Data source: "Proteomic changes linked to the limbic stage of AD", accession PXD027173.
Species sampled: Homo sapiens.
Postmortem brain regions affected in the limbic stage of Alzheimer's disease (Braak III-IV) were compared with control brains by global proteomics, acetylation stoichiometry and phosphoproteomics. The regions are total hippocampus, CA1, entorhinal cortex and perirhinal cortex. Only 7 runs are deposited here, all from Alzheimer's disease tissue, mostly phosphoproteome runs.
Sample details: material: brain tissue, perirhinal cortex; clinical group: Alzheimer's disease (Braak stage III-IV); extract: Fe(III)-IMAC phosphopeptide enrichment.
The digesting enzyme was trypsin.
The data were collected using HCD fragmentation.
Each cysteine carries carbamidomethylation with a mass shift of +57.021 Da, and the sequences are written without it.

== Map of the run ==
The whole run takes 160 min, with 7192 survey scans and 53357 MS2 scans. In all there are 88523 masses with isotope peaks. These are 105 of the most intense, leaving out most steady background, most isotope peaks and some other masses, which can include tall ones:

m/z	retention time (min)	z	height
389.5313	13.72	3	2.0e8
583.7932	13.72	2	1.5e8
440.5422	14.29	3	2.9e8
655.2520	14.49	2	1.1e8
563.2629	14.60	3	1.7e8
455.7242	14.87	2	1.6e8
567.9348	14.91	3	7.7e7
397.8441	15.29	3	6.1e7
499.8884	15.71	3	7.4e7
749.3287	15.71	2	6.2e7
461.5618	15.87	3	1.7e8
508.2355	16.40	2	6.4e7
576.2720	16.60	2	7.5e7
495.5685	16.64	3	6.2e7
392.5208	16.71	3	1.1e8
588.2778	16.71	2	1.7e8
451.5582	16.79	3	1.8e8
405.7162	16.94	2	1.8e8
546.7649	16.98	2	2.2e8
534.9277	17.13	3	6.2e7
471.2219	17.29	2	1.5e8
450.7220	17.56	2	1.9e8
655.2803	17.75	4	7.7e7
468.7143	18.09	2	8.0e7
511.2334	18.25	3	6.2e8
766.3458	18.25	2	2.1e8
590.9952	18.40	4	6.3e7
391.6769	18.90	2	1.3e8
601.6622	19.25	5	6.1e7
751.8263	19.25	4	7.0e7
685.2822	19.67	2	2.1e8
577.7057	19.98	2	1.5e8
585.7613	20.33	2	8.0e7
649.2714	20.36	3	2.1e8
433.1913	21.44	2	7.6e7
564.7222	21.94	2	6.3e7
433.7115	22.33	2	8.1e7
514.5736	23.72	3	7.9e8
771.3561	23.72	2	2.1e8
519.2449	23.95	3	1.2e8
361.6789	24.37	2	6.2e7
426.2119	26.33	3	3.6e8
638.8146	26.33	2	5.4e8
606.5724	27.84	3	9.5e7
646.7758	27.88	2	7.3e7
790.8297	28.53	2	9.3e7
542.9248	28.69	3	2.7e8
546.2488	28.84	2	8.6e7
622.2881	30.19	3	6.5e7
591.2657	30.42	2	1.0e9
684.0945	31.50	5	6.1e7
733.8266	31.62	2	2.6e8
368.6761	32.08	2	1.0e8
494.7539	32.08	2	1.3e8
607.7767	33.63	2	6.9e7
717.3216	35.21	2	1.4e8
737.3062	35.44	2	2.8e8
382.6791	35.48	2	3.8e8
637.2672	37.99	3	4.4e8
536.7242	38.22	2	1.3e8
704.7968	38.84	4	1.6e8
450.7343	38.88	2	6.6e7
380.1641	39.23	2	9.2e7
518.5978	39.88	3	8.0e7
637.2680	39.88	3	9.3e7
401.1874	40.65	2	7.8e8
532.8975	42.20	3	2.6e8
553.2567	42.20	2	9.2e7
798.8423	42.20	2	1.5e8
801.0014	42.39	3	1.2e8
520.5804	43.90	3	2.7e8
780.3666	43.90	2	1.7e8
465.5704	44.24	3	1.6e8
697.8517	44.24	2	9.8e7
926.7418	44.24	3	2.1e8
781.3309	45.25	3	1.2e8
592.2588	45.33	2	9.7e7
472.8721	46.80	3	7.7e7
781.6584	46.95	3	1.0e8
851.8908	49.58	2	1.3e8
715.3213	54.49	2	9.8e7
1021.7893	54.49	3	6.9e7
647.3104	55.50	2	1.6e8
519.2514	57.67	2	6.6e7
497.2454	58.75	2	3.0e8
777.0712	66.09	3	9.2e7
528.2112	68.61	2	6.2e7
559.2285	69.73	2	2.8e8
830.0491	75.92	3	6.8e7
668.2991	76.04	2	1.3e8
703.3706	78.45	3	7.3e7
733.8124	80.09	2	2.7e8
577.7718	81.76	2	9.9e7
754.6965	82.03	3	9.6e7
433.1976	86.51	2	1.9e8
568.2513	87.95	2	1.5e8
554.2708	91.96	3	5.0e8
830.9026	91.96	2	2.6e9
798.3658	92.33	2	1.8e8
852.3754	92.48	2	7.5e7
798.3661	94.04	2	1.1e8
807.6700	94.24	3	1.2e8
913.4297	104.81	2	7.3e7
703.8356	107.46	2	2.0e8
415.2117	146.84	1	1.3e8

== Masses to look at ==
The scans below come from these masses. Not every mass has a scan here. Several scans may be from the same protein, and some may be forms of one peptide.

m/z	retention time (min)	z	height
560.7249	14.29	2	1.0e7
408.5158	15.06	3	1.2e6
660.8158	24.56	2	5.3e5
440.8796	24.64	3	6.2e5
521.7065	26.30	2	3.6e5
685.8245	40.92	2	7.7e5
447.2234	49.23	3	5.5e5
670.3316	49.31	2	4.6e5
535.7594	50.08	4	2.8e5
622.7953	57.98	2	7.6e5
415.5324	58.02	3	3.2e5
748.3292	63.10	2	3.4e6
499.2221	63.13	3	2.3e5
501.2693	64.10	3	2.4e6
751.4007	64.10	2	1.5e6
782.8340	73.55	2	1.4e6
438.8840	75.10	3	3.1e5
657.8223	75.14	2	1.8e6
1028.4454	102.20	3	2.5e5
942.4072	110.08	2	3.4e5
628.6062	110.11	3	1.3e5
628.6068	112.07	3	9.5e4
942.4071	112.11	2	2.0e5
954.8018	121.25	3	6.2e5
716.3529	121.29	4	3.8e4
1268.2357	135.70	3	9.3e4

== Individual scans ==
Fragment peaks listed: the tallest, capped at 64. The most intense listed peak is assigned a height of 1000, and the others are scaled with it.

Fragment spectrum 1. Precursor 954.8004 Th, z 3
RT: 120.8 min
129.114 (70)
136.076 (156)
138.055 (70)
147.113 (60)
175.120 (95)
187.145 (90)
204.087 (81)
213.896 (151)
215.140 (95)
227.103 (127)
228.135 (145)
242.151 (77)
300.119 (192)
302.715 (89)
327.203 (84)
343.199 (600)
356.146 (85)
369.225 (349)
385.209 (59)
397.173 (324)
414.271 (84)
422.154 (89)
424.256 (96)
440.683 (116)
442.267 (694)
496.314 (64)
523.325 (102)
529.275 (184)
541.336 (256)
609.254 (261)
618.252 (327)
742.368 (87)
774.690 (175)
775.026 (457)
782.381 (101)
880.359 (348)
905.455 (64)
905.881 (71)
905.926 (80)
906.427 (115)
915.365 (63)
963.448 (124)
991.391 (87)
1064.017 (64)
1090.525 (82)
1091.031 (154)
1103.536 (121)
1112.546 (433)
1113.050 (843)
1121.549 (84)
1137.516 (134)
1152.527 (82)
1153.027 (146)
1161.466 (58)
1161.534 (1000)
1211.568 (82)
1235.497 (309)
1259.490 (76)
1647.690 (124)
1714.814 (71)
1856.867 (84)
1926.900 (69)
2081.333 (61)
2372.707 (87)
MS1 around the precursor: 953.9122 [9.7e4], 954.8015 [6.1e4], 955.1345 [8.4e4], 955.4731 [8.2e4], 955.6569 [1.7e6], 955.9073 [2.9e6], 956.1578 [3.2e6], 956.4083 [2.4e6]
Best candidate: TLQVVPPSDPDPLLAS[+79.9663]WHGGTGTSPPR
Estimated confidence: 60%
Next best: TLQVVPPSDPDPLLASWHGGTGTS[+79.9663]PPR - 25%
The peaks do not settle the modification site.
Source protein: Apical junction component 1 homolog (AJM1, C9J069), if the peptide is right
Peak labels for the leading candidate: Imm-R 129.114, y1 175.120, a2 187.145, b2 215.140, internal PSD 300.119, internal QVV 327.203, b3 343.199, y3 369.225, internal PPSD 397.173, a4 414.271, b4-H2O 424.256, b4 442.267, b5-H2O 523.325, b5 541.336, internal PPSDPD 609.254, y17-H2O++ 905.926, y17-H2O++ 13C 906.427, y18++ 963.448, y21-H3PO4++ 1064.017, y22-H3PO4++ 1112.546, y22-H3PO4++ 13C 1113.050, y22-H2O++ 1152.527, y22-NH3++ 1153.027, y22++ 1161.534

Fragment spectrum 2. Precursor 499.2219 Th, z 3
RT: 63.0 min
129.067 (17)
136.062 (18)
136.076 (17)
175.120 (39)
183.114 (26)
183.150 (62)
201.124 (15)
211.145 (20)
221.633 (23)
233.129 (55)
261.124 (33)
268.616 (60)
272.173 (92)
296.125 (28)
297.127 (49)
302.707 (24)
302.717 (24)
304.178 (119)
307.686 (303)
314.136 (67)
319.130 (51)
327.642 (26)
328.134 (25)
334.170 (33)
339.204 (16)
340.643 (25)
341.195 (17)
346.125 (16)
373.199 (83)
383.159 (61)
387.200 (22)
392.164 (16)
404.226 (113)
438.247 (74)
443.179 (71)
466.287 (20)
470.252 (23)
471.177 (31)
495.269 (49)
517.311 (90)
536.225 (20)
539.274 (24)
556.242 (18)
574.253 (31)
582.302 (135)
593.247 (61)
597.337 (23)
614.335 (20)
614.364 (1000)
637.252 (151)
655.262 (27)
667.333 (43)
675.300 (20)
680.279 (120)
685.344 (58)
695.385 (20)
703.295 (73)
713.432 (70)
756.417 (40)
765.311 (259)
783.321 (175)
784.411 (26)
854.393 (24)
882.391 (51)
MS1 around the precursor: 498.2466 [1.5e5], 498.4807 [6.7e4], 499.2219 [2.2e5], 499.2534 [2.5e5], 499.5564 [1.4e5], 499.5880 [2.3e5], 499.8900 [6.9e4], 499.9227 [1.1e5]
Best candidate: PYPSEELSGPS[+79.9663]PR
Estimated confidence: 99%
Next best: none in contention
Source protein: Apical junction component 1 homolog (AJM1, C9J069)
Peak labels: Imm-Y 136.076, y1 175.120, a2 233.129, b2 261.124, y4++ 268.616, y2 272.173, internal PSE-H2O 296.125, y5++ 297.127, internal PSE 314.136, y6++ 340.643, y3-H3PO4 341.195, internal SEE 346.125, y4-H3PO4 438.247, internal PSEE 443.179, y5-H3PO4 495.269, y4 536.225, b5-H2O 556.242, b5 574.253, y6-H3PO4 582.302, y5 593.247, a6 675.300, y6 680.279, y7-H3PO4 695.385, b6 703.295

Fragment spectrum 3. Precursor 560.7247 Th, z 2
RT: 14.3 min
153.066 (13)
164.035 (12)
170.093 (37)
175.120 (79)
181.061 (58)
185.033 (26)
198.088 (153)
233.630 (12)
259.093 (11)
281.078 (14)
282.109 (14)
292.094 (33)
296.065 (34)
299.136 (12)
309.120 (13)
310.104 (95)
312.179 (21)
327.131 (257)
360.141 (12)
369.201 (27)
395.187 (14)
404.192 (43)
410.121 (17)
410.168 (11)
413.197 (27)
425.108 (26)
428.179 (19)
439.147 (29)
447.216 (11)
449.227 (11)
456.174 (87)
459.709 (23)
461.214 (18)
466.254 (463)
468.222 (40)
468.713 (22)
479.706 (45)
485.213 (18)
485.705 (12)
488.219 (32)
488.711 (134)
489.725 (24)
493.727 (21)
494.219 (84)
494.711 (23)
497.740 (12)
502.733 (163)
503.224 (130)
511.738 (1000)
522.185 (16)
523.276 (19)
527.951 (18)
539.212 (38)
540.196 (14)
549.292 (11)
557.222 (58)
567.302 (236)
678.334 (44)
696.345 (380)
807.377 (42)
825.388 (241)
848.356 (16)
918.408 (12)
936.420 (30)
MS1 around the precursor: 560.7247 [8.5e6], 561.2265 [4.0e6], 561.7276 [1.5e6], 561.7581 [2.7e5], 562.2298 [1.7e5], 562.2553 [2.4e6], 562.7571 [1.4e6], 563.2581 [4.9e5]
Best candidate: S[+79.9663]QEETPGHR
Estimated confidence: 99%
Next best: none in contention
Source protein: Neurosecretory protein VGF (VGF, O15240)
Peak labels: y1 175.120, b2-H3PO4 198.088, y4++ 233.630, internal EE 259.093, b2 296.065, y2 312.179, b3-H3PO4 327.131, internal EET 360.141, y3 369.201, y7-H2O++ 404.192, y7++ 413.197, b3 425.108, y4-NH3 449.227, b4-H3PO4 456.174, y4 466.254, y8-H2O++ 468.222, y8-NH3++ 468.713, p-H3PO4++ 511.738, y5-H2O 549.292, b5-H3PO4 557.222, y5 567.302, y6-H2O 678.334, y6 696.345, y7-H2O 807.377, y7 825.388, b8-H3PO4 848.356, y8-NH3 936.420

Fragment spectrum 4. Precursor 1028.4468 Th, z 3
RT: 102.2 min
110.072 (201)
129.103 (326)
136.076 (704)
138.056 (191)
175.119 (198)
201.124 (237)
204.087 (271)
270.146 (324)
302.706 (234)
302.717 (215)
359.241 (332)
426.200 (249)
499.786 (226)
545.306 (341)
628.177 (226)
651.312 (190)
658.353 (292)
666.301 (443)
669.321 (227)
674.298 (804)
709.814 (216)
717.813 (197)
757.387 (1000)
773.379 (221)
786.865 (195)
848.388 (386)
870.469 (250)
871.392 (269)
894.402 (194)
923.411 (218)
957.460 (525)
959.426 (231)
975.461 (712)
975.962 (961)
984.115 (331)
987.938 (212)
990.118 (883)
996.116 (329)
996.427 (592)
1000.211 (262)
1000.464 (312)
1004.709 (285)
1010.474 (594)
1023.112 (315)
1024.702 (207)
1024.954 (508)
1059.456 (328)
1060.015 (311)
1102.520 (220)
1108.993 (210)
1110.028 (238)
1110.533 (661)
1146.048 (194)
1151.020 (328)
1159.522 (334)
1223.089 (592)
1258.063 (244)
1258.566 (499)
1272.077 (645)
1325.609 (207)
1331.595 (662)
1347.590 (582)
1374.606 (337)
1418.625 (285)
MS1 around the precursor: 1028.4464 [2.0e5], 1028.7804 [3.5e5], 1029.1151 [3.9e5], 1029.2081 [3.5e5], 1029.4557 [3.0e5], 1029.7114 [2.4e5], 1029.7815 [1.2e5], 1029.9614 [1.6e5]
Best candidate: LSSSS[+79.9663]PGATVS[+79.9663]PSSSDAEYDKLPDADLAR
Estimated confidence: 50%
Next best: LSS[+79.9663]SSPGATVS[+79.9663]PSSSDAEYDKLPDADLAR - 15%; LSSS[+79.9663]SPGATVS[+79.9663]PSSSDAEYDKLPDADLAR - 10%; LSSSS[+79.9663]PGAT[+79.9663]VSPSSSDAEYDKLPDADLAR - 5%
The peaks do not settle the modification site.
Source protein: Isoform 2 of Nuclear receptor coactivator 7 (NCOA7, Q8NI08-2) (or a close relative)
Peak labels for the leading candidate: Imm-Y 136.076, y1 175.119, b2 201.124, b3-H2O 270.146, y3 359.241, y9++ 499.786, y5 545.306, b8-H3PO4 669.321, y7 757.387, y8 870.469, y18++ 975.461, y18++ 13C 975.962, y21-H3PO4++ 1110.028

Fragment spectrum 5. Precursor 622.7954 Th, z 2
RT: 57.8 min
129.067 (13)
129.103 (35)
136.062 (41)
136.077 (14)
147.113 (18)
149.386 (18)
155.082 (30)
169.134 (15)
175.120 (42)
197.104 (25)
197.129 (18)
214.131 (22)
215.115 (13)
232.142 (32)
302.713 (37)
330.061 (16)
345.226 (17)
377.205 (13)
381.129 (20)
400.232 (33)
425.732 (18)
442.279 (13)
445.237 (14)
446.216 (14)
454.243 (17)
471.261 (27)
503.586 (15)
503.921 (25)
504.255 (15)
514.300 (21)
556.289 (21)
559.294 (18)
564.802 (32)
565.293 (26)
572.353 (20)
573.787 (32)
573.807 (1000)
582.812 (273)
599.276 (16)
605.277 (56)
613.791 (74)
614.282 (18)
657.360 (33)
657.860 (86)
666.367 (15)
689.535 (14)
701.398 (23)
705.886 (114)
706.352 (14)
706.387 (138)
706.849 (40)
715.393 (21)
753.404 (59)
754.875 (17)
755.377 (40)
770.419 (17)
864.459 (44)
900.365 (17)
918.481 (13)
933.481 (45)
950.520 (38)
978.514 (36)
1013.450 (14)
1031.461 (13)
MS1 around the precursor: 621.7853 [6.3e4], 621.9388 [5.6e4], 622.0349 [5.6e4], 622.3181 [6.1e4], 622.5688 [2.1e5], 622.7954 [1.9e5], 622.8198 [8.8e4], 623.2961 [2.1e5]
Best candidate: GRS[+79.9663]YENLLGR
Estimated confidence: 99%
Next best: none in contention
Source protein: Apical junction component 1 homolog (AJM1, C9J069)
Peak labels: Imm-Y 136.077, y1 175.120, b2-NH3 197.104, b2 214.131, y2-NH3 215.115, y2 232.142, y3 345.226, b3 381.129, b4-H3PO4 446.216, y5 572.353, p-H3PO4++ 573.807, p-H2O++ 613.791, p-NH3++ 614.282, y6 701.398, y7 864.459, b7 900.365, y8-H3PO4 933.481, b8 1013.450, y8 1031.461

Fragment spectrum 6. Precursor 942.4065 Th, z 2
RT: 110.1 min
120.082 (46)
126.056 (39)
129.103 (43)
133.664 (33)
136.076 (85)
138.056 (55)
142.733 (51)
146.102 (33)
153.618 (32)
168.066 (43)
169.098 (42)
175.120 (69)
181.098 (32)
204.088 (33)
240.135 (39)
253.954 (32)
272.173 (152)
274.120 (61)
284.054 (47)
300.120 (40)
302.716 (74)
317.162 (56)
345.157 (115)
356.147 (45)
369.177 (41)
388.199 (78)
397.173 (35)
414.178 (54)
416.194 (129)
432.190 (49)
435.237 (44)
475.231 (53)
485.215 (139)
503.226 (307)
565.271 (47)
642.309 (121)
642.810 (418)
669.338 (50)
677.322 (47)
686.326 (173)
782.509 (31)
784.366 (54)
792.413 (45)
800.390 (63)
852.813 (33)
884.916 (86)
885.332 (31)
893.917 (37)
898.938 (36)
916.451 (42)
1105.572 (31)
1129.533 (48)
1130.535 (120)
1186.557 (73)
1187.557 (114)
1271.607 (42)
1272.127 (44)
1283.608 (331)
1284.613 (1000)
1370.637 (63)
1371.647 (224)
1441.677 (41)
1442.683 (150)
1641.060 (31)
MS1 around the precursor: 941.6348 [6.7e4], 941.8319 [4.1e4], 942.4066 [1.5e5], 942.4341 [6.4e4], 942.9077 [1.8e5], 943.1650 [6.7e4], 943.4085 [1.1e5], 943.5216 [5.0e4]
Best candidate: GS[+79.9663]FAASPGPTFDAYYPR
Estimated confidence: 99%
Next best: none in contention
Source protein: Apical junction component 1 homolog (AJM1, C9J069)
Peak labels: Imm-F 120.082, Imm-Y 136.076, y1 175.120, y2 272.173, b3-H3PO4 274.120, b4-H3PO4 345.157, b5-H3PO4 416.194, y3 435.237, b6-H3PO4 503.226, y9++ 565.271, y11++ 642.309, y5 669.338, y6 784.366, y9 1129.533, y10 1186.557, y11 1283.608, y12 1370.637, y13 1441.677

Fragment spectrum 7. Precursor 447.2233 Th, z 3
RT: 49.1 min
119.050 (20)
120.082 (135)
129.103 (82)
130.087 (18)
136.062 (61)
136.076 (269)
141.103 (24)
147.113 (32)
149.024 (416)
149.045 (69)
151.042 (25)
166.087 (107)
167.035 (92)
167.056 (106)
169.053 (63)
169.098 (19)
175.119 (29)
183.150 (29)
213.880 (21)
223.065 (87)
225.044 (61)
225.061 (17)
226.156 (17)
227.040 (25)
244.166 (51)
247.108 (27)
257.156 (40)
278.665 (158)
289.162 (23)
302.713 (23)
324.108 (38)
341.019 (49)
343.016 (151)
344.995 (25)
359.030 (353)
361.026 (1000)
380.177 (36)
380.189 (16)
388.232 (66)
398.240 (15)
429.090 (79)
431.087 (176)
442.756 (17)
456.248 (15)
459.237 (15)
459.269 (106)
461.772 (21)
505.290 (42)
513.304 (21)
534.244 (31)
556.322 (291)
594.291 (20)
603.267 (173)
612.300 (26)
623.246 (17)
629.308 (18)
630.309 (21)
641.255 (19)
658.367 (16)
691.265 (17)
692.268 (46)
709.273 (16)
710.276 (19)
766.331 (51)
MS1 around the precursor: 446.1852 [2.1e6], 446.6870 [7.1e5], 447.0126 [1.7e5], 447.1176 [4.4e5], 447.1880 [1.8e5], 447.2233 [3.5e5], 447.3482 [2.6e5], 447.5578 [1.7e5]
Best candidate: RS[+79.9663]PLSYPAVNR
Estimated confidence: 98%
Next best: none in contention
Source protein: Dedicator of cytokinesis protein 4 (DOCK4, Q8N1I0)
Peak labels: Imm-Y 136.076, y1 175.119, y5++ 278.665, y2 289.162, b2 324.108, y3 388.232, y4 459.269, b4 534.244, y5 556.322, b5-H2O 603.267, b6-H2O 766.331

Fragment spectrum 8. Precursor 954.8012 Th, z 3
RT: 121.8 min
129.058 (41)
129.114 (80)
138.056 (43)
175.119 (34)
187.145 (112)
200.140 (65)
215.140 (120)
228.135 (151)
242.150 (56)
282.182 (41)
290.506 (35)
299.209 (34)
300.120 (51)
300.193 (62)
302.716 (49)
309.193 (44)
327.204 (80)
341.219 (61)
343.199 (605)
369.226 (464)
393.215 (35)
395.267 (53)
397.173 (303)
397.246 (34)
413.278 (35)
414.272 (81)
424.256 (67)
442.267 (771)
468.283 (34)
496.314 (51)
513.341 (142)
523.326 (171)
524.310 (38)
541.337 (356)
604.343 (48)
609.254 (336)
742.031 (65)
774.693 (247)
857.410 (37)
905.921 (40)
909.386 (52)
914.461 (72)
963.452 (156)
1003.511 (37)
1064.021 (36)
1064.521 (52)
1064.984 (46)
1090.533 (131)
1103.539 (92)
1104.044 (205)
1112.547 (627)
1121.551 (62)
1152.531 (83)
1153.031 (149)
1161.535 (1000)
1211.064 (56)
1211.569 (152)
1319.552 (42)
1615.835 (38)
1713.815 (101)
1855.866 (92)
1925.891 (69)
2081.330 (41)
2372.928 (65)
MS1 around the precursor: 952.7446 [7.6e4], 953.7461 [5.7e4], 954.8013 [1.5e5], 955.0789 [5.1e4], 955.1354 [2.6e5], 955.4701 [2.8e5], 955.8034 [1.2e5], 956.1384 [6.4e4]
Best candidate: TLQVVPPSDPDPLLASWHGGTGTS[+79.9663]PPR
Estimated confidence: 70%
Next best: TLQVVPPSDPDPLLASWHGGT[+79.9663]GTSPPR - 10%; TLQVVPPSDPDPLLASWHGGTGT[+79.9663]SPPR - 5%
The peaks do not settle the modification site.
Source protein: Apical junction component 1 homolog (AJM1, C9J069)
Peak labels for the leading candidate: Imm-R 129.114, y1 175.119, a2 187.145, internal QV-CO 200.140, b2 215.140, internal QV 228.135, internal LQ 242.150, internal PSD 300.120, internal QVV 327.204, internal LQV 341.219, b3 343.199, y3 369.226, internal PLLA 395.267, internal PPSD 397.173, a4 414.272, b4-H2O 424.256, b4 442.267, a5 513.341, b5-H2O 523.326, b5-NH3 524.310, b5 541.337, internal PPSDPD 609.254, y16++ 857.410, y17-H2O++ 905.921, y9 909.386, y18-H3PO4++ 914.461, y18++ 963.452, y21-H3PO4++ 1064.021, y21-H3PO4++ 13C 1064.521, y22-H3PO4++ 1112.547, y22-H2O++ 1152.531, y22-NH3++ 1153.031, y22++ 1161.535, y23++ 1211.064, y23++ 13C 1211.569, y12 1319.552, y16-H3PO4 1615.835, y16 1713.815, y18 1925.891

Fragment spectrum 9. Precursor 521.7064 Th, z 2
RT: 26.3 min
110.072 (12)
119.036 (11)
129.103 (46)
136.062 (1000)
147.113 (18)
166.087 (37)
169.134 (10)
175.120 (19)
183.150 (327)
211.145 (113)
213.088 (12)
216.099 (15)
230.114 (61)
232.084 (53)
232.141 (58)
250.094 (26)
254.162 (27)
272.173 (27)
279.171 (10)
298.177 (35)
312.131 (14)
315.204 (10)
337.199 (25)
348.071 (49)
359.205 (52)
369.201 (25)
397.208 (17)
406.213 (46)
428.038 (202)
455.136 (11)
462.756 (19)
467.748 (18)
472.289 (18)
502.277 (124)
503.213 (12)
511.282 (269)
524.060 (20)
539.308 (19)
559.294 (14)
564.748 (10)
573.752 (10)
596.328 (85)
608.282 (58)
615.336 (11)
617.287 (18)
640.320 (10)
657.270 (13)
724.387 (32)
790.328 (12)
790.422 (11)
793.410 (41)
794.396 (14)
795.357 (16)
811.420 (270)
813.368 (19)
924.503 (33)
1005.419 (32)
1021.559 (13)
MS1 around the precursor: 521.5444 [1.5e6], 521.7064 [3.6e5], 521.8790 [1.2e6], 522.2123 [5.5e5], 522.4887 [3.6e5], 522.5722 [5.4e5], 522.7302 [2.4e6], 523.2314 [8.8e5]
Best candidate: ENS[+79.9663]CLSPR
Estimated confidence: 90%
Next best: none in contention
Source protein: Dedicator of cytokinesis protein 4 (DOCK4, Q8N1I0)
Peak labels: y1 175.120, a2 216.099, y2-H2O 254.162, y2 272.173, y3 359.205, y4 472.289

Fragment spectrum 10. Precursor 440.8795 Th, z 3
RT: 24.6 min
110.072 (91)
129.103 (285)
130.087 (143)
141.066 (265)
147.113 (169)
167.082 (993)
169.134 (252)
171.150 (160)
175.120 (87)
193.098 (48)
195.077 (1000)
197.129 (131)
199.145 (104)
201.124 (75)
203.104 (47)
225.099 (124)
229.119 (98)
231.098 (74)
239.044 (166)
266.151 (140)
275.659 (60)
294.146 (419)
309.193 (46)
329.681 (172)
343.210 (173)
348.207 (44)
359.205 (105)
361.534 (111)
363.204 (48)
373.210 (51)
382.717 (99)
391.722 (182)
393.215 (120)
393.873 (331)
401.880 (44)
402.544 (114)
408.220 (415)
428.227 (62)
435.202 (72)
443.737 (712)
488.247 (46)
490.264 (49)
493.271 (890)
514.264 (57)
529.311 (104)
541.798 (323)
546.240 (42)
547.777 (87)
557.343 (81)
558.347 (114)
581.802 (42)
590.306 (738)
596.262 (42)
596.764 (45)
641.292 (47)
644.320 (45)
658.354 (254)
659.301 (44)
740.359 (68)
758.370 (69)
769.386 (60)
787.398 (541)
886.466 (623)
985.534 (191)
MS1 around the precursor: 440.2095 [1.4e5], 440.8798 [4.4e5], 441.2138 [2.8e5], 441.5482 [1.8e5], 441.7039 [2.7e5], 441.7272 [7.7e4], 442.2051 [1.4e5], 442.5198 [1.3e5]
Best candidate: AS[+79.9663]PVVEERPEK
Estimated confidence: 99%
Next best: none in contention
Source protein: Isoform 4 of Leucine-rich repeat flightless-interacting protein 1 (LRRFIP1, Q32MZ4-4)
Peak labels: y1-H2O 129.103, y1-NH3 130.087, b2-H3PO4 141.066, y1 147.113, internal PV-CO 169.134, internal VV-CO 171.150, internal PV 197.129, internal VV 199.145, internal VE-CO 201.124, internal VE 229.119, b2 239.044, y5++ 329.681, y9+++ 361.534, y3 373.210, p-H3PO4+++ 408.220, p-NH3+++ 435.202, y7++ 443.737, y8++ 493.271, internal VEER 514.264, y4 529.311, y9++ 541.798, y5 658.354, y6-H2O 769.386, y6 787.398, y7 886.466, y8 985.534

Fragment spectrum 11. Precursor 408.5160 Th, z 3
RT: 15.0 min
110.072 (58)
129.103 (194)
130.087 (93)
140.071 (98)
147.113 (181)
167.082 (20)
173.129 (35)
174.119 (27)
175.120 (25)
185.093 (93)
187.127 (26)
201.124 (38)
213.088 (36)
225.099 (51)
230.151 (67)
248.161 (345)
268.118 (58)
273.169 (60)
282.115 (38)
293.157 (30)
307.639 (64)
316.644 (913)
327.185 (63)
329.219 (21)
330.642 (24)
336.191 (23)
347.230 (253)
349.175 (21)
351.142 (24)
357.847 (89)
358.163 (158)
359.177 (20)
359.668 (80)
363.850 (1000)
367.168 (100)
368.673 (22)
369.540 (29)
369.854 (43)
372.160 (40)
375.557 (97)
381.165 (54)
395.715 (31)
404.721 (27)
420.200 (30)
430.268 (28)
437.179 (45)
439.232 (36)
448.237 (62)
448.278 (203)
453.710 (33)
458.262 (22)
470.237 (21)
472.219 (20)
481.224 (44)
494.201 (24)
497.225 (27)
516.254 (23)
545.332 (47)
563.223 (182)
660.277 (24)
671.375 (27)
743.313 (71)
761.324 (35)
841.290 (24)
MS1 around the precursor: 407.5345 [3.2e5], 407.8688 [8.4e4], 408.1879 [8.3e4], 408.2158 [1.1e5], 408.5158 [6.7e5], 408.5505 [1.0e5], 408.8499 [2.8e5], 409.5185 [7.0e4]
Best candidate: ETSHGS[+79.9663]PTVTK
Estimated confidence: 99%
Next best: none in contention
Source protein: Isoform 2 of Nuclear receptor coactivator 7 (NCOA7, Q8NI08-2) (or a close relative)
Peak labels: Imm-H 110.072, y1-H2O 129.103, y1-NH3 130.087, y1 147.113, y3++ 174.119, b2-H2O 213.088, y2-H2O 230.151, y2 248.161, y5++ 273.169, y3-H2O 329.219, y7-H3PO4++ 336.191, y3 347.230, y8-H3PO4++ 404.721, y4-H2O 430.268, b4-H2O 437.179, y9-H3PO4++ 448.237, y4 448.278, y8++ 453.710, b5-H2O 494.201, y9++ 497.225, y5 545.332, y7-H3PO4 671.375

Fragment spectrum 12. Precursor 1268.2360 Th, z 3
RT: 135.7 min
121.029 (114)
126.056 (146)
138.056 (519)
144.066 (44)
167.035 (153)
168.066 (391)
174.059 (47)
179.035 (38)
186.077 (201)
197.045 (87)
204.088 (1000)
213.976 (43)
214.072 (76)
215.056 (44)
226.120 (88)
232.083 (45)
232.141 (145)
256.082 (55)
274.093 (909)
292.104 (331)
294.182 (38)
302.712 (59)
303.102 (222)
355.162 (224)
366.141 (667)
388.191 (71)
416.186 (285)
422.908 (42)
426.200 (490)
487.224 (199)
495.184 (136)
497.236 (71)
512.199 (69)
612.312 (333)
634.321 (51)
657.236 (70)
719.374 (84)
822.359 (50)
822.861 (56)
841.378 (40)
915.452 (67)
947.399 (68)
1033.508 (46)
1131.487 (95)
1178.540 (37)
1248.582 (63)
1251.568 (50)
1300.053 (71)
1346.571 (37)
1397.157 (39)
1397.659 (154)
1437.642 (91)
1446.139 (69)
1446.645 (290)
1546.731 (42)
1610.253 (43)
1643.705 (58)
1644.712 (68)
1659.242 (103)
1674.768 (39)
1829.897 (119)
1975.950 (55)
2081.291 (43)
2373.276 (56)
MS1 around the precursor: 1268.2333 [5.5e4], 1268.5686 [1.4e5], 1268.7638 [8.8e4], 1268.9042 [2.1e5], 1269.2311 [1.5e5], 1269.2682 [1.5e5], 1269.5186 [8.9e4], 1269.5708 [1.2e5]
Best candidate: [+42.0106]-MEIAPQEAPPVPGADGDIEEAPAEAGSPSPAS[+79.9663]PPADGR
Estimated confidence: 90%
Next best: none in contention
Source protein: Protein phosphatase 1 regulatory subunit 37 (PPP1R37, O75864)
Peak labels: b1 174.059, internal PGA 226.120, y2 232.141, internal PPV 294.182, b2 303.102, internal PQE 355.162, a3 388.191, b3 416.186, internal APQE 426.200, b4 487.224, y6 612.312, y17++ 822.359, y17++ 13C 822.861, b7 841.378, y9 947.399, y11-H3PO4 1033.508, y11 1131.487, y14 1346.571, y30-H3PO4++ 1397.157, y30-NH3++ 1437.642, y30++ 1446.139, y17 1643.705, y17 13C 1644.712

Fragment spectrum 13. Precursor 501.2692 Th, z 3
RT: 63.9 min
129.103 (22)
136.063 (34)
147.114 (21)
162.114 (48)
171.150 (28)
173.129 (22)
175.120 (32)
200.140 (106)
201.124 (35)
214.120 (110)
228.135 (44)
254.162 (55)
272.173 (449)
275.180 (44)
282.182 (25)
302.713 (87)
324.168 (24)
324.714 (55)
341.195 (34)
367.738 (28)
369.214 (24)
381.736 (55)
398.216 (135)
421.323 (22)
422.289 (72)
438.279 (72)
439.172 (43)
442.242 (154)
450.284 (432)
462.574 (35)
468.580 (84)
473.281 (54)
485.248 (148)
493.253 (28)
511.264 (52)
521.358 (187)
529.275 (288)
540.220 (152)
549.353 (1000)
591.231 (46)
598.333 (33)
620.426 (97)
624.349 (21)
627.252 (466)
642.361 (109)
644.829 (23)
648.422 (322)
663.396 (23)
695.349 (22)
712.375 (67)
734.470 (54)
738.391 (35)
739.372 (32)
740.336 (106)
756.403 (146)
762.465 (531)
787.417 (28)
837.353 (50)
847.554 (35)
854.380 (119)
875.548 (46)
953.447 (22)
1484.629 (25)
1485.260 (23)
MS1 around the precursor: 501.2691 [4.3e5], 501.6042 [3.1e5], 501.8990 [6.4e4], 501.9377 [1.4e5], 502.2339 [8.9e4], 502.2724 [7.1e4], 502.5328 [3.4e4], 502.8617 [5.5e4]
Best candidate: RPPVVVNLSTS[+79.9663]PR
Estimated confidence: 99%
Next best: none in contention
Source protein: Apical junction component 1 homolog (AJM1, C9J069)
Peak labels: internal LS-CO 173.129, y1 175.120, internal NL-CO 200.140, internal LS 201.124, internal VN 214.120, internal NL 228.135, b2 254.162, y2 272.173, b5++ 275.180, b6++ 324.714, y3-H3PO4 341.195, b7++ 381.736, a4 422.289, b8++ 438.279, y3 439.172, y4-H3PO4 442.242, b4 450.284, b9-NH3++ 473.281, a5 521.358, y5-H3PO4 529.275, y4 540.220, b5 549.353, a6 620.426, y5 627.252, y6-H3PO4 642.361, b6 648.422, a7 734.470, y6 740.336, y7-H3PO4 756.403, b7 762.465, y7-NH3 837.353, a8 847.554, y7 854.380, b8 875.548, y8 953.447

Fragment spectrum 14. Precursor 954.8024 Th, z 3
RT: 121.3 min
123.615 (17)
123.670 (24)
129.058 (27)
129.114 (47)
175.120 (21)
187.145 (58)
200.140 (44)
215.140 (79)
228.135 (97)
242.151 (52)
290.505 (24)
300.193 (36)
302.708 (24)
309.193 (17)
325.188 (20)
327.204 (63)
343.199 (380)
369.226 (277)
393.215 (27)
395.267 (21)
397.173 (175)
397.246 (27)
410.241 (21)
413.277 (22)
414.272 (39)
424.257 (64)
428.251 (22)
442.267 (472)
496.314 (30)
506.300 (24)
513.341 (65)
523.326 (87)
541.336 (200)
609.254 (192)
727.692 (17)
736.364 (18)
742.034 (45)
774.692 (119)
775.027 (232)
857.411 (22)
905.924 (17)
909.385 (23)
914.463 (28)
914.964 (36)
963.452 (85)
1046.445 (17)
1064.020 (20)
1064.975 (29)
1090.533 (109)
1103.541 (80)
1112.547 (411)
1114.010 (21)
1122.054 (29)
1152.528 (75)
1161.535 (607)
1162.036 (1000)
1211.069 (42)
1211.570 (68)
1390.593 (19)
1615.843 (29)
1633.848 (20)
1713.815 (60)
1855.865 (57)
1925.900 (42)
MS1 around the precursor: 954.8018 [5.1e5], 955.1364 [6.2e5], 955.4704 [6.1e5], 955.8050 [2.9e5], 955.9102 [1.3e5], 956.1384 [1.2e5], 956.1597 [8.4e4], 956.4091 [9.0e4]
Best candidate: TLQVVPPSDPDPLLASWHGGTGTS[+79.9663]PPR
Estimated confidence: 75%
Next best: TLQVVPPSDPDPLLASWHGGTGT[+79.9663]SPPR - 10%; TLQVVPPSDPDPLLASWHGGT[+79.9663]GTSPPR - 5%
The peaks do not settle the modification site.
Source protein: Apical junction component 1 homolog (AJM1, C9J069)
Peak labels for the leading candidate: Imm-R 129.114, y1 175.120, a2 187.145, internal QV-CO 200.140, b2 215.140, internal QV 228.135, internal LQ 242.151, b3-H2O 325.188, internal QVV 327.204, b3 343.199, y3 369.226, internal PLLA 395.267, internal PPSD 397.173, a4 414.272, b4-H2O 424.257, b4 442.267, a5 513.341, b5-H2O 523.326, b5 541.336, internal PPSDPD 609.254, y16++ 857.411, y17-H2O++ 905.924, y9 909.385, y18-H3PO4++ 914.463, y18-H3PO4++ 13C 914.964, y18++ 963.452, y10 1046.445, y21-H3PO4++ 1064.020, y22-H3PO4++ 1112.547, y22-H2O++ 1152.528, y22++ 1161.535, y22++ 13C 1162.036, y23++ 1211.069, y23++ 13C 1211.570, y13 1390.593, y16-H3PO4 1615.843, y16 1713.815, y18 1925.900

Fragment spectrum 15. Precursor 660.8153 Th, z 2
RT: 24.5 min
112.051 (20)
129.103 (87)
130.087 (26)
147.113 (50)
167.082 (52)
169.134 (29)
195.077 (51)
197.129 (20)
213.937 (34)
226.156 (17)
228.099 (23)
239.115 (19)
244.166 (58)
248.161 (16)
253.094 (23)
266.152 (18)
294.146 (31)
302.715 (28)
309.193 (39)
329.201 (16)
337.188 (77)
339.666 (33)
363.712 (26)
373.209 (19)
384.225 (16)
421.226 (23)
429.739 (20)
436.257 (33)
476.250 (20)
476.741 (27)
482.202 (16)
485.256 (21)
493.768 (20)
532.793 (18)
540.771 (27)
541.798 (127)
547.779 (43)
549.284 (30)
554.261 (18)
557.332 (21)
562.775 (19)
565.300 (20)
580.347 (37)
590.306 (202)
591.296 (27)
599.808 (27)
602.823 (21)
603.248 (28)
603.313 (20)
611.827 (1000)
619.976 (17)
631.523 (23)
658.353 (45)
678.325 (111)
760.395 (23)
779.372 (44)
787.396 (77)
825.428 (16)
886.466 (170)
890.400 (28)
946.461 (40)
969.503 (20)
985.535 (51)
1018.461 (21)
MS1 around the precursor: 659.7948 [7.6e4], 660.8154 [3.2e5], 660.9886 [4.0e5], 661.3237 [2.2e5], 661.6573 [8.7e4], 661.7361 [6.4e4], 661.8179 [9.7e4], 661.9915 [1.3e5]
Same neutral mass as scan 10, at another charge and at about the same time. The peaks in common include that scan's y1, y3, y5, y6, y7, y8 and y9++.
Best candidate: AS[+79.9663]PVVEERPEK
Estimated confidence: 95%
Next best: none in contention
Source protein: Isoform 4 of Leucine-rich repeat flightless-interacting protein 1 (LRRFIP1, Q32MZ4-4)
Peak labels: y1-H2O 129.103, y1-NH3 130.087, y1 147.113, internal PV-CO 169.134, internal PV 197.129, b4-H3PO4 337.188, y3 373.209, b5-H3PO4 436.257, y9-H2O++ 532.793, y9++ 541.798, b6-H3PO4 565.300, p-H3PO4++ 611.827, y5 658.353, y6 787.396, y7 886.466, y8 985.535

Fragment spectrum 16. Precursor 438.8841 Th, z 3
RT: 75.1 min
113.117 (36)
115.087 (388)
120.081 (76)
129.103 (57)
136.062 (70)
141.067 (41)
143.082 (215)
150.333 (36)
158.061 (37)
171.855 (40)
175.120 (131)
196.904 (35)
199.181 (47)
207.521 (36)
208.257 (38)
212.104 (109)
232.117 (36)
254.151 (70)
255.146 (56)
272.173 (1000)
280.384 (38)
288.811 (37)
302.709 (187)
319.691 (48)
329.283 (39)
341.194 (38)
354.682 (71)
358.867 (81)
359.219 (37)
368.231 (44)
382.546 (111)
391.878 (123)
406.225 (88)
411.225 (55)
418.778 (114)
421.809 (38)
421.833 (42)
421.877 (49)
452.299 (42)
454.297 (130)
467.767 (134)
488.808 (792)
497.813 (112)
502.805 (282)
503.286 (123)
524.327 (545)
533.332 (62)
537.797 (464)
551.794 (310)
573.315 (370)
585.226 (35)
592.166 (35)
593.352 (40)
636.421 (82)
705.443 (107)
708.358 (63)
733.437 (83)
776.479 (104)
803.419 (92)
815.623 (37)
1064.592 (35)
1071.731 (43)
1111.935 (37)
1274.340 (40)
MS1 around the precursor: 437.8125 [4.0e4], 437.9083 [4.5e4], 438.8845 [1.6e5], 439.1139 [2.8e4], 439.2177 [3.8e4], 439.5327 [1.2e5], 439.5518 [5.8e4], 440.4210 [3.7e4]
Best candidate: AAS[+79.9663]ALLLRS[+79.9663]PR
Estimated confidence: 99%
Next best: none in contention
Source protein: Iron-sulfur cluster assembly enzyme ISCU (ISCU, Q9H1K1)
Peak labels: a2 115.087, b2 143.082, y1 175.120, b3-H3PO4 212.104, y2-NH3 255.146, y2 272.173, y3-H3PO4 341.194, y5++ 354.682, p-H3PO4+++ 406.225, y6++ 411.225, y7-H3PO4++ 418.778, y8-H3PO4++ 454.297, y7++ 467.767, y8++ 503.286, y9-H3PO4++ 537.797, y10-H3PO4++ 573.315, y5 708.358

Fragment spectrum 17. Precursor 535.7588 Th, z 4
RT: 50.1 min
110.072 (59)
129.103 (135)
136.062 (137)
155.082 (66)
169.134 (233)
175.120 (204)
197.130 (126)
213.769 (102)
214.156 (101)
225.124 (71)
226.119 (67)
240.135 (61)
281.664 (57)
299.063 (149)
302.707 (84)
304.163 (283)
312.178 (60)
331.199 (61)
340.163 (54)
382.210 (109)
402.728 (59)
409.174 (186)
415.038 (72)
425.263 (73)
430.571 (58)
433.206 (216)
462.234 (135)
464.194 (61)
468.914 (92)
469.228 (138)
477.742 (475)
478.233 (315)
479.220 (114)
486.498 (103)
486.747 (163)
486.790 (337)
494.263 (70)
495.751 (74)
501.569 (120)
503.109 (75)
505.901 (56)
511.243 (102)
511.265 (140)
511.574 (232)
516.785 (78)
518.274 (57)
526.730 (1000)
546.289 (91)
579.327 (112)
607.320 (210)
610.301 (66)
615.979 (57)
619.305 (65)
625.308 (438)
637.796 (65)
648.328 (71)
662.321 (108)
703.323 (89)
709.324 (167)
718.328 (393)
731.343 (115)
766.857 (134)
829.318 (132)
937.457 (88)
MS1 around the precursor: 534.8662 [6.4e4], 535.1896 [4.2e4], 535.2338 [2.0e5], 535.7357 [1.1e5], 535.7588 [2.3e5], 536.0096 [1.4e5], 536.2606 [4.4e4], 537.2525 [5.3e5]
Best candidate: VPS[+79.9663]KEDDKEIDLEHLHR
Estimated confidence: 90%
Next best: none in contention
Source protein: Glutamate receptor ionotropic, delta-2 (GRID2, O43424)
Peak labels: Imm-H 110.072, a2 169.134, y1 175.120, b2 197.130, y4++ 281.664, y2 312.178, y6++ 402.728, y3 425.263, y10+++ 430.571, y11+++ 468.914, p-H3PO4++++ 511.265, y8++ 516.785

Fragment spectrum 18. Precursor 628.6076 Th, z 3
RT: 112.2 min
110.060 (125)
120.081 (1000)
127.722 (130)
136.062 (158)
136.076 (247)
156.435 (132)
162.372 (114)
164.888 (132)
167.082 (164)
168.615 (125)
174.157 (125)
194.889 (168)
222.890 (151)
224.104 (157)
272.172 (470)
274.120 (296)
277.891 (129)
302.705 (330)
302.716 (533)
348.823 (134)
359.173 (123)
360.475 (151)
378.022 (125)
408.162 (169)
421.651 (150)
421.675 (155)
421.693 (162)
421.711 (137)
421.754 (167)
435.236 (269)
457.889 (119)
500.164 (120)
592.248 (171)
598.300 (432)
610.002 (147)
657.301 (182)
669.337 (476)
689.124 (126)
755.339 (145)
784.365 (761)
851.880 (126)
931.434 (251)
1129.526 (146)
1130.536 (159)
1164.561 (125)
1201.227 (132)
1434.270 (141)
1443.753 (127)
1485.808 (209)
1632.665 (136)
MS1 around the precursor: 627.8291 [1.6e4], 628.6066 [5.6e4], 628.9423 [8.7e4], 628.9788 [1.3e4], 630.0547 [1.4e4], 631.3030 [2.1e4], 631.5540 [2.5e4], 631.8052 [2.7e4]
The same neutral mass as scan 6, in a different charge state, but 2 min later. A modification may sit on another residue here, which would move the fragments between the two sites. Shared peaks include scan 6's y2, y3, y5, y6 and y9.
Best candidate: GSFAAS[+79.9663]PGPTFDAYYPR
Estimated confidence: 85%
Next best: GS[+79.9663]FAASPGPTFDAYYPR - 5%
The peaks do not settle the modification site.
Source protein: Apical junction component 1 homolog (AJM1, C9J069)
Peak labels for the leading candidate: Imm-F 120.081, Imm-Y 136.076, y2 272.172, b3-H2O 274.120, y3 435.236, y4 598.300, b8-H3PO4 657.301, y5 669.337, y6 784.365, y7 931.434, y9 1129.526, y9 13C 1130.536

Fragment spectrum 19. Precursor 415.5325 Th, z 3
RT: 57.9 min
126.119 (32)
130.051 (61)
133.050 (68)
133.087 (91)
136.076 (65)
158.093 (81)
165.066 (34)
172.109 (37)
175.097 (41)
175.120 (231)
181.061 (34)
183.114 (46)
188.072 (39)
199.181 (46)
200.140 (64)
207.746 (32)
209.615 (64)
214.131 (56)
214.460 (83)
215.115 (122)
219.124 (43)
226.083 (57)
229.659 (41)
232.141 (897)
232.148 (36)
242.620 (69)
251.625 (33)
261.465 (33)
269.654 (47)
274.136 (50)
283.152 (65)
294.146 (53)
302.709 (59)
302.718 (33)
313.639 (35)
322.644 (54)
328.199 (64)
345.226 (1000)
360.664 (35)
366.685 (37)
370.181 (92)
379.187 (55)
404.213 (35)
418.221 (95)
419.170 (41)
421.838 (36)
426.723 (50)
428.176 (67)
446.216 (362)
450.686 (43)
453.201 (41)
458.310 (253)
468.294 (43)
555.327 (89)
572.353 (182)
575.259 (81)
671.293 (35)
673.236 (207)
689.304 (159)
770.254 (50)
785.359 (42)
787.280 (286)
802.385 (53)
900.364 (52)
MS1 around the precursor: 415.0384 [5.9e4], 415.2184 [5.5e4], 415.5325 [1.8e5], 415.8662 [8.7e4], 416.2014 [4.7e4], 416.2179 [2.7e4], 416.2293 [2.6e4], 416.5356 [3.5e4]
Same neutral mass as scan 5, in a different charge state and at about the same time. The peaks in common include scan 5's b2, b7, y1, y2, y3 and y5.
Best candidate: GRS[+79.9663]YENLLGR
Estimated confidence: 99%
Next best: none in contention
Source protein: Apical junction component 1 homolog (AJM1, C9J069)
Peak labels: Imm-Y 136.076, y1-NH3 158.093, y1 175.120, b2 214.131, y2-NH3 215.115, y4++ 229.659, y2 232.141, b3-H3PO4 283.152, y3-NH3 328.199, y3 345.226, b4-H3PO4 446.216, b7++ 450.686, y4 458.310, y5-NH3 555.327, y5 572.353, b5-H3PO4 575.259, b5 673.236, b6-H3PO4 689.304, b6-NH3 770.254, b6 787.280, b7-H3PO4 802.385, b7 900.364

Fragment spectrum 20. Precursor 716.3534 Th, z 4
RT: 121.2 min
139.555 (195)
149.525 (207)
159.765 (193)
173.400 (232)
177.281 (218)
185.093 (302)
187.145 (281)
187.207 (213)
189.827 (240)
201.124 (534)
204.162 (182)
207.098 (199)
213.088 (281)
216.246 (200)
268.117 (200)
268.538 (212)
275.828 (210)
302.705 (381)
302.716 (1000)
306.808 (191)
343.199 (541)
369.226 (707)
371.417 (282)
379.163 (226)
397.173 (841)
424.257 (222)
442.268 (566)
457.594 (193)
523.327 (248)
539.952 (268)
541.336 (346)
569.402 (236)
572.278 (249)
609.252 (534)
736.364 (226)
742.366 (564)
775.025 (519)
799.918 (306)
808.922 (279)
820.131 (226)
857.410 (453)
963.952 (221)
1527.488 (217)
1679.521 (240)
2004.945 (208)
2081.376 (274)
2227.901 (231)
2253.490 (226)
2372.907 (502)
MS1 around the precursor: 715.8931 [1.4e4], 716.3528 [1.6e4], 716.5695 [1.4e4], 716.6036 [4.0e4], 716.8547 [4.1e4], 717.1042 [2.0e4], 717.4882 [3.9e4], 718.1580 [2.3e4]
Best candidate: TLQVVPPSDPDPLLAS[+79.9663]WHGGTGTSPPR
Estimated confidence: 35%
Next best: TLQVVPPSDPDPLLASWHGGTGTS[+79.9663]PPR - 15%; TLQVVPPSDPDPLLASWHGGT[+79.9663]GTSPPR - 5%
The peaks do not settle the modification site.
Source protein: Apical junction component 1 homolog (AJM1, C9J069), if the peptide is right
Peak labels for the leading candidate: a2 187.145, b3 343.199, y3 369.226, internal PPSD 397.173, b4-H2O 424.257, b4 442.268, b5-H2O 523.327, b5 541.336, internal PPSDPD 609.252, y16++ 857.410

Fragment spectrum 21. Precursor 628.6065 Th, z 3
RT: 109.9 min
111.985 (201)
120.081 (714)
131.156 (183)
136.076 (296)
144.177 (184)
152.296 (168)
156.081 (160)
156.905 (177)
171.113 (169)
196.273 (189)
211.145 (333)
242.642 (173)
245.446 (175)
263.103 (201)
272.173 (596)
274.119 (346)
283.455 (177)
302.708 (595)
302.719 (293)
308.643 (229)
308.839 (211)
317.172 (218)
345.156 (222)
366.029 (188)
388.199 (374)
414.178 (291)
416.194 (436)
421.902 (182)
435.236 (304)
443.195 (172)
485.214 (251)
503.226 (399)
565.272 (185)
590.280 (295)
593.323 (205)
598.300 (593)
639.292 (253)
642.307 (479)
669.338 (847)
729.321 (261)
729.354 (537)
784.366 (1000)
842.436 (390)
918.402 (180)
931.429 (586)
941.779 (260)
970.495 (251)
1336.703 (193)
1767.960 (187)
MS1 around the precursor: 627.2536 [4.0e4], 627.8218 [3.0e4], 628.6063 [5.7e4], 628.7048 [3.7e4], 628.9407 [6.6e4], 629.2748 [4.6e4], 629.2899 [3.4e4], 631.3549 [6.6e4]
Same neutral mass as scan 6, in a different charge state and at about the same time. The peaks in common include scan 6's y2, y3, y5, y6, y9++ and y11++.
Best candidate: GS[+79.9663]FAASPGPTFDAYYPR
Estimated confidence: 85%
Next best: GSFAAS[+79.9663]PGPTFDAYYPR - 15%
The peaks do not settle the modification site.
Source protein: Apical junction component 1 homolog (AJM1, C9J069)
Peak labels for the leading candidate: Imm-F 120.081, Imm-Y 136.076, internal FD 263.103, y2 272.173, b3-H3PO4 274.119, b4-H3PO4 345.156, b5-H3PO4 416.194, y3 435.236, b6-H3PO4 503.226, y9++ 565.272, y4 598.300, y11++ 642.307, y5 669.338, y6 784.366, y7 931.429

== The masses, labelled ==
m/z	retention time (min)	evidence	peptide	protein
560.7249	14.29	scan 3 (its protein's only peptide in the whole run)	S[+79.9663]QEETPGHR	VGF (rests on one peptide)
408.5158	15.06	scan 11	ETSHGS[+79.9663]PTVTK	NCOA7 (or a close relative)
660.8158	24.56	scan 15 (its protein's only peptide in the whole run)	AS[+79.9663]PVVEERPEK	LRRFIP1 (rests on one peptide)
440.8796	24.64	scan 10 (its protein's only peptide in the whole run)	AS[+79.9663]PVVEERPEK	LRRFIP1 (rests on one peptide)
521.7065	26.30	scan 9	ENS[+79.9663]CLSPR	DOCK4
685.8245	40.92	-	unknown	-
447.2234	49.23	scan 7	RS[+79.9663]PLSYPAVNR	DOCK4
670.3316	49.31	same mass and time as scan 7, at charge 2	RS[+79.9663]PLSYPAVNR	DOCK4
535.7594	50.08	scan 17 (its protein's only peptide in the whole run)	VPS[+79.9663]KEDDKEIDLEHLHR	GRID2 (rests on one peptide)
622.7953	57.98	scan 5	GRS[+79.9663]YENLLGR	AJM1
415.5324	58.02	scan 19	GRS[+79.9663]YENLLGR	AJM1
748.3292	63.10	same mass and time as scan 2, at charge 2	PYPSEELSGPS[+79.9663]PR	AJM1
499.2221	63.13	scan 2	PYPSEELSGPS[+79.9663]PR	AJM1
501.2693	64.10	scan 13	RPPVVVNLSTS[+79.9663]PR	AJM1
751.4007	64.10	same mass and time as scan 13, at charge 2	RPPVVVNLSTS[+79.9663]PR	AJM1
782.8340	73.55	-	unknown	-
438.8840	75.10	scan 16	AAS[+79.9663]ALLLRS[+79.9663]PR	ISCU
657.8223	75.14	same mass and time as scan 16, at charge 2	AAS[+79.9663]ALLLRS[+79.9663]PR	ISCU
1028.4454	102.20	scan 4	LSSSS[+79.9663]PGATVS[+79.9663]PSSSDAEYDKLPDADLAR (site uncertain)	NCOA7 (or a close relative)
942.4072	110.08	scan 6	GS[+79.9663]FAASPGPTFDAYYPR	AJM1
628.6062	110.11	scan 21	GS[+79.9663]FAASPGPTFDAYYPR (site uncertain)	AJM1
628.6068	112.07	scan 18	GSFAAS[+79.9663]PGPTFDAYYPR (site uncertain)	AJM1
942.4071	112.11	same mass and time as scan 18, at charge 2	GSFAAS[+79.9663]PGPTFDAYYPR (site uncertain)	AJM1
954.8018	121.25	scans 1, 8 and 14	TLQVVPPSDPDPLLASWHGGTGTS[+79.9663]PPR (site uncertain)	AJM1
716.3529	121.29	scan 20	TLQVVPPSDPDPLLAS[+79.9663]WHGGTGTSPPR (only a guess)	AJM1, if the peptide is right
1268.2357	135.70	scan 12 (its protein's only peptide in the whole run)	[+42.0106]-MEIAPQEAPPVPGADGDIEEAPAEAGSPSPAS[+79.9663]PPADGR	PPP1R37 (rests on one peptide)

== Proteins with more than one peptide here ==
- Scans 2, 5, 6, 8, 13, 14, 18, 19 and 21: 5 peptides of Apical junction component 1 homolog (AJM1, C9J069). These scans cover residues 292-321, 411-437, 466-475 and 489-501 of its 976 residues. Scans 1 and 20 may belong here too.
- Scans 4 and 11: 2 peptides of Isoform 2 of Nuclear receptor coactivator 7 (NCOA7, Q8NI08-2). These scans cover residues 169-197 and 368-378 of its 931 residues. Each could also come from a close relative.
- Scans 7 and 9: 2 peptides of Dedicator of cytokinesis protein 4 (DOCK4, Q8N1I0). These scans cover residues 1630-1640 and 1712-1719 of its 1966 residues.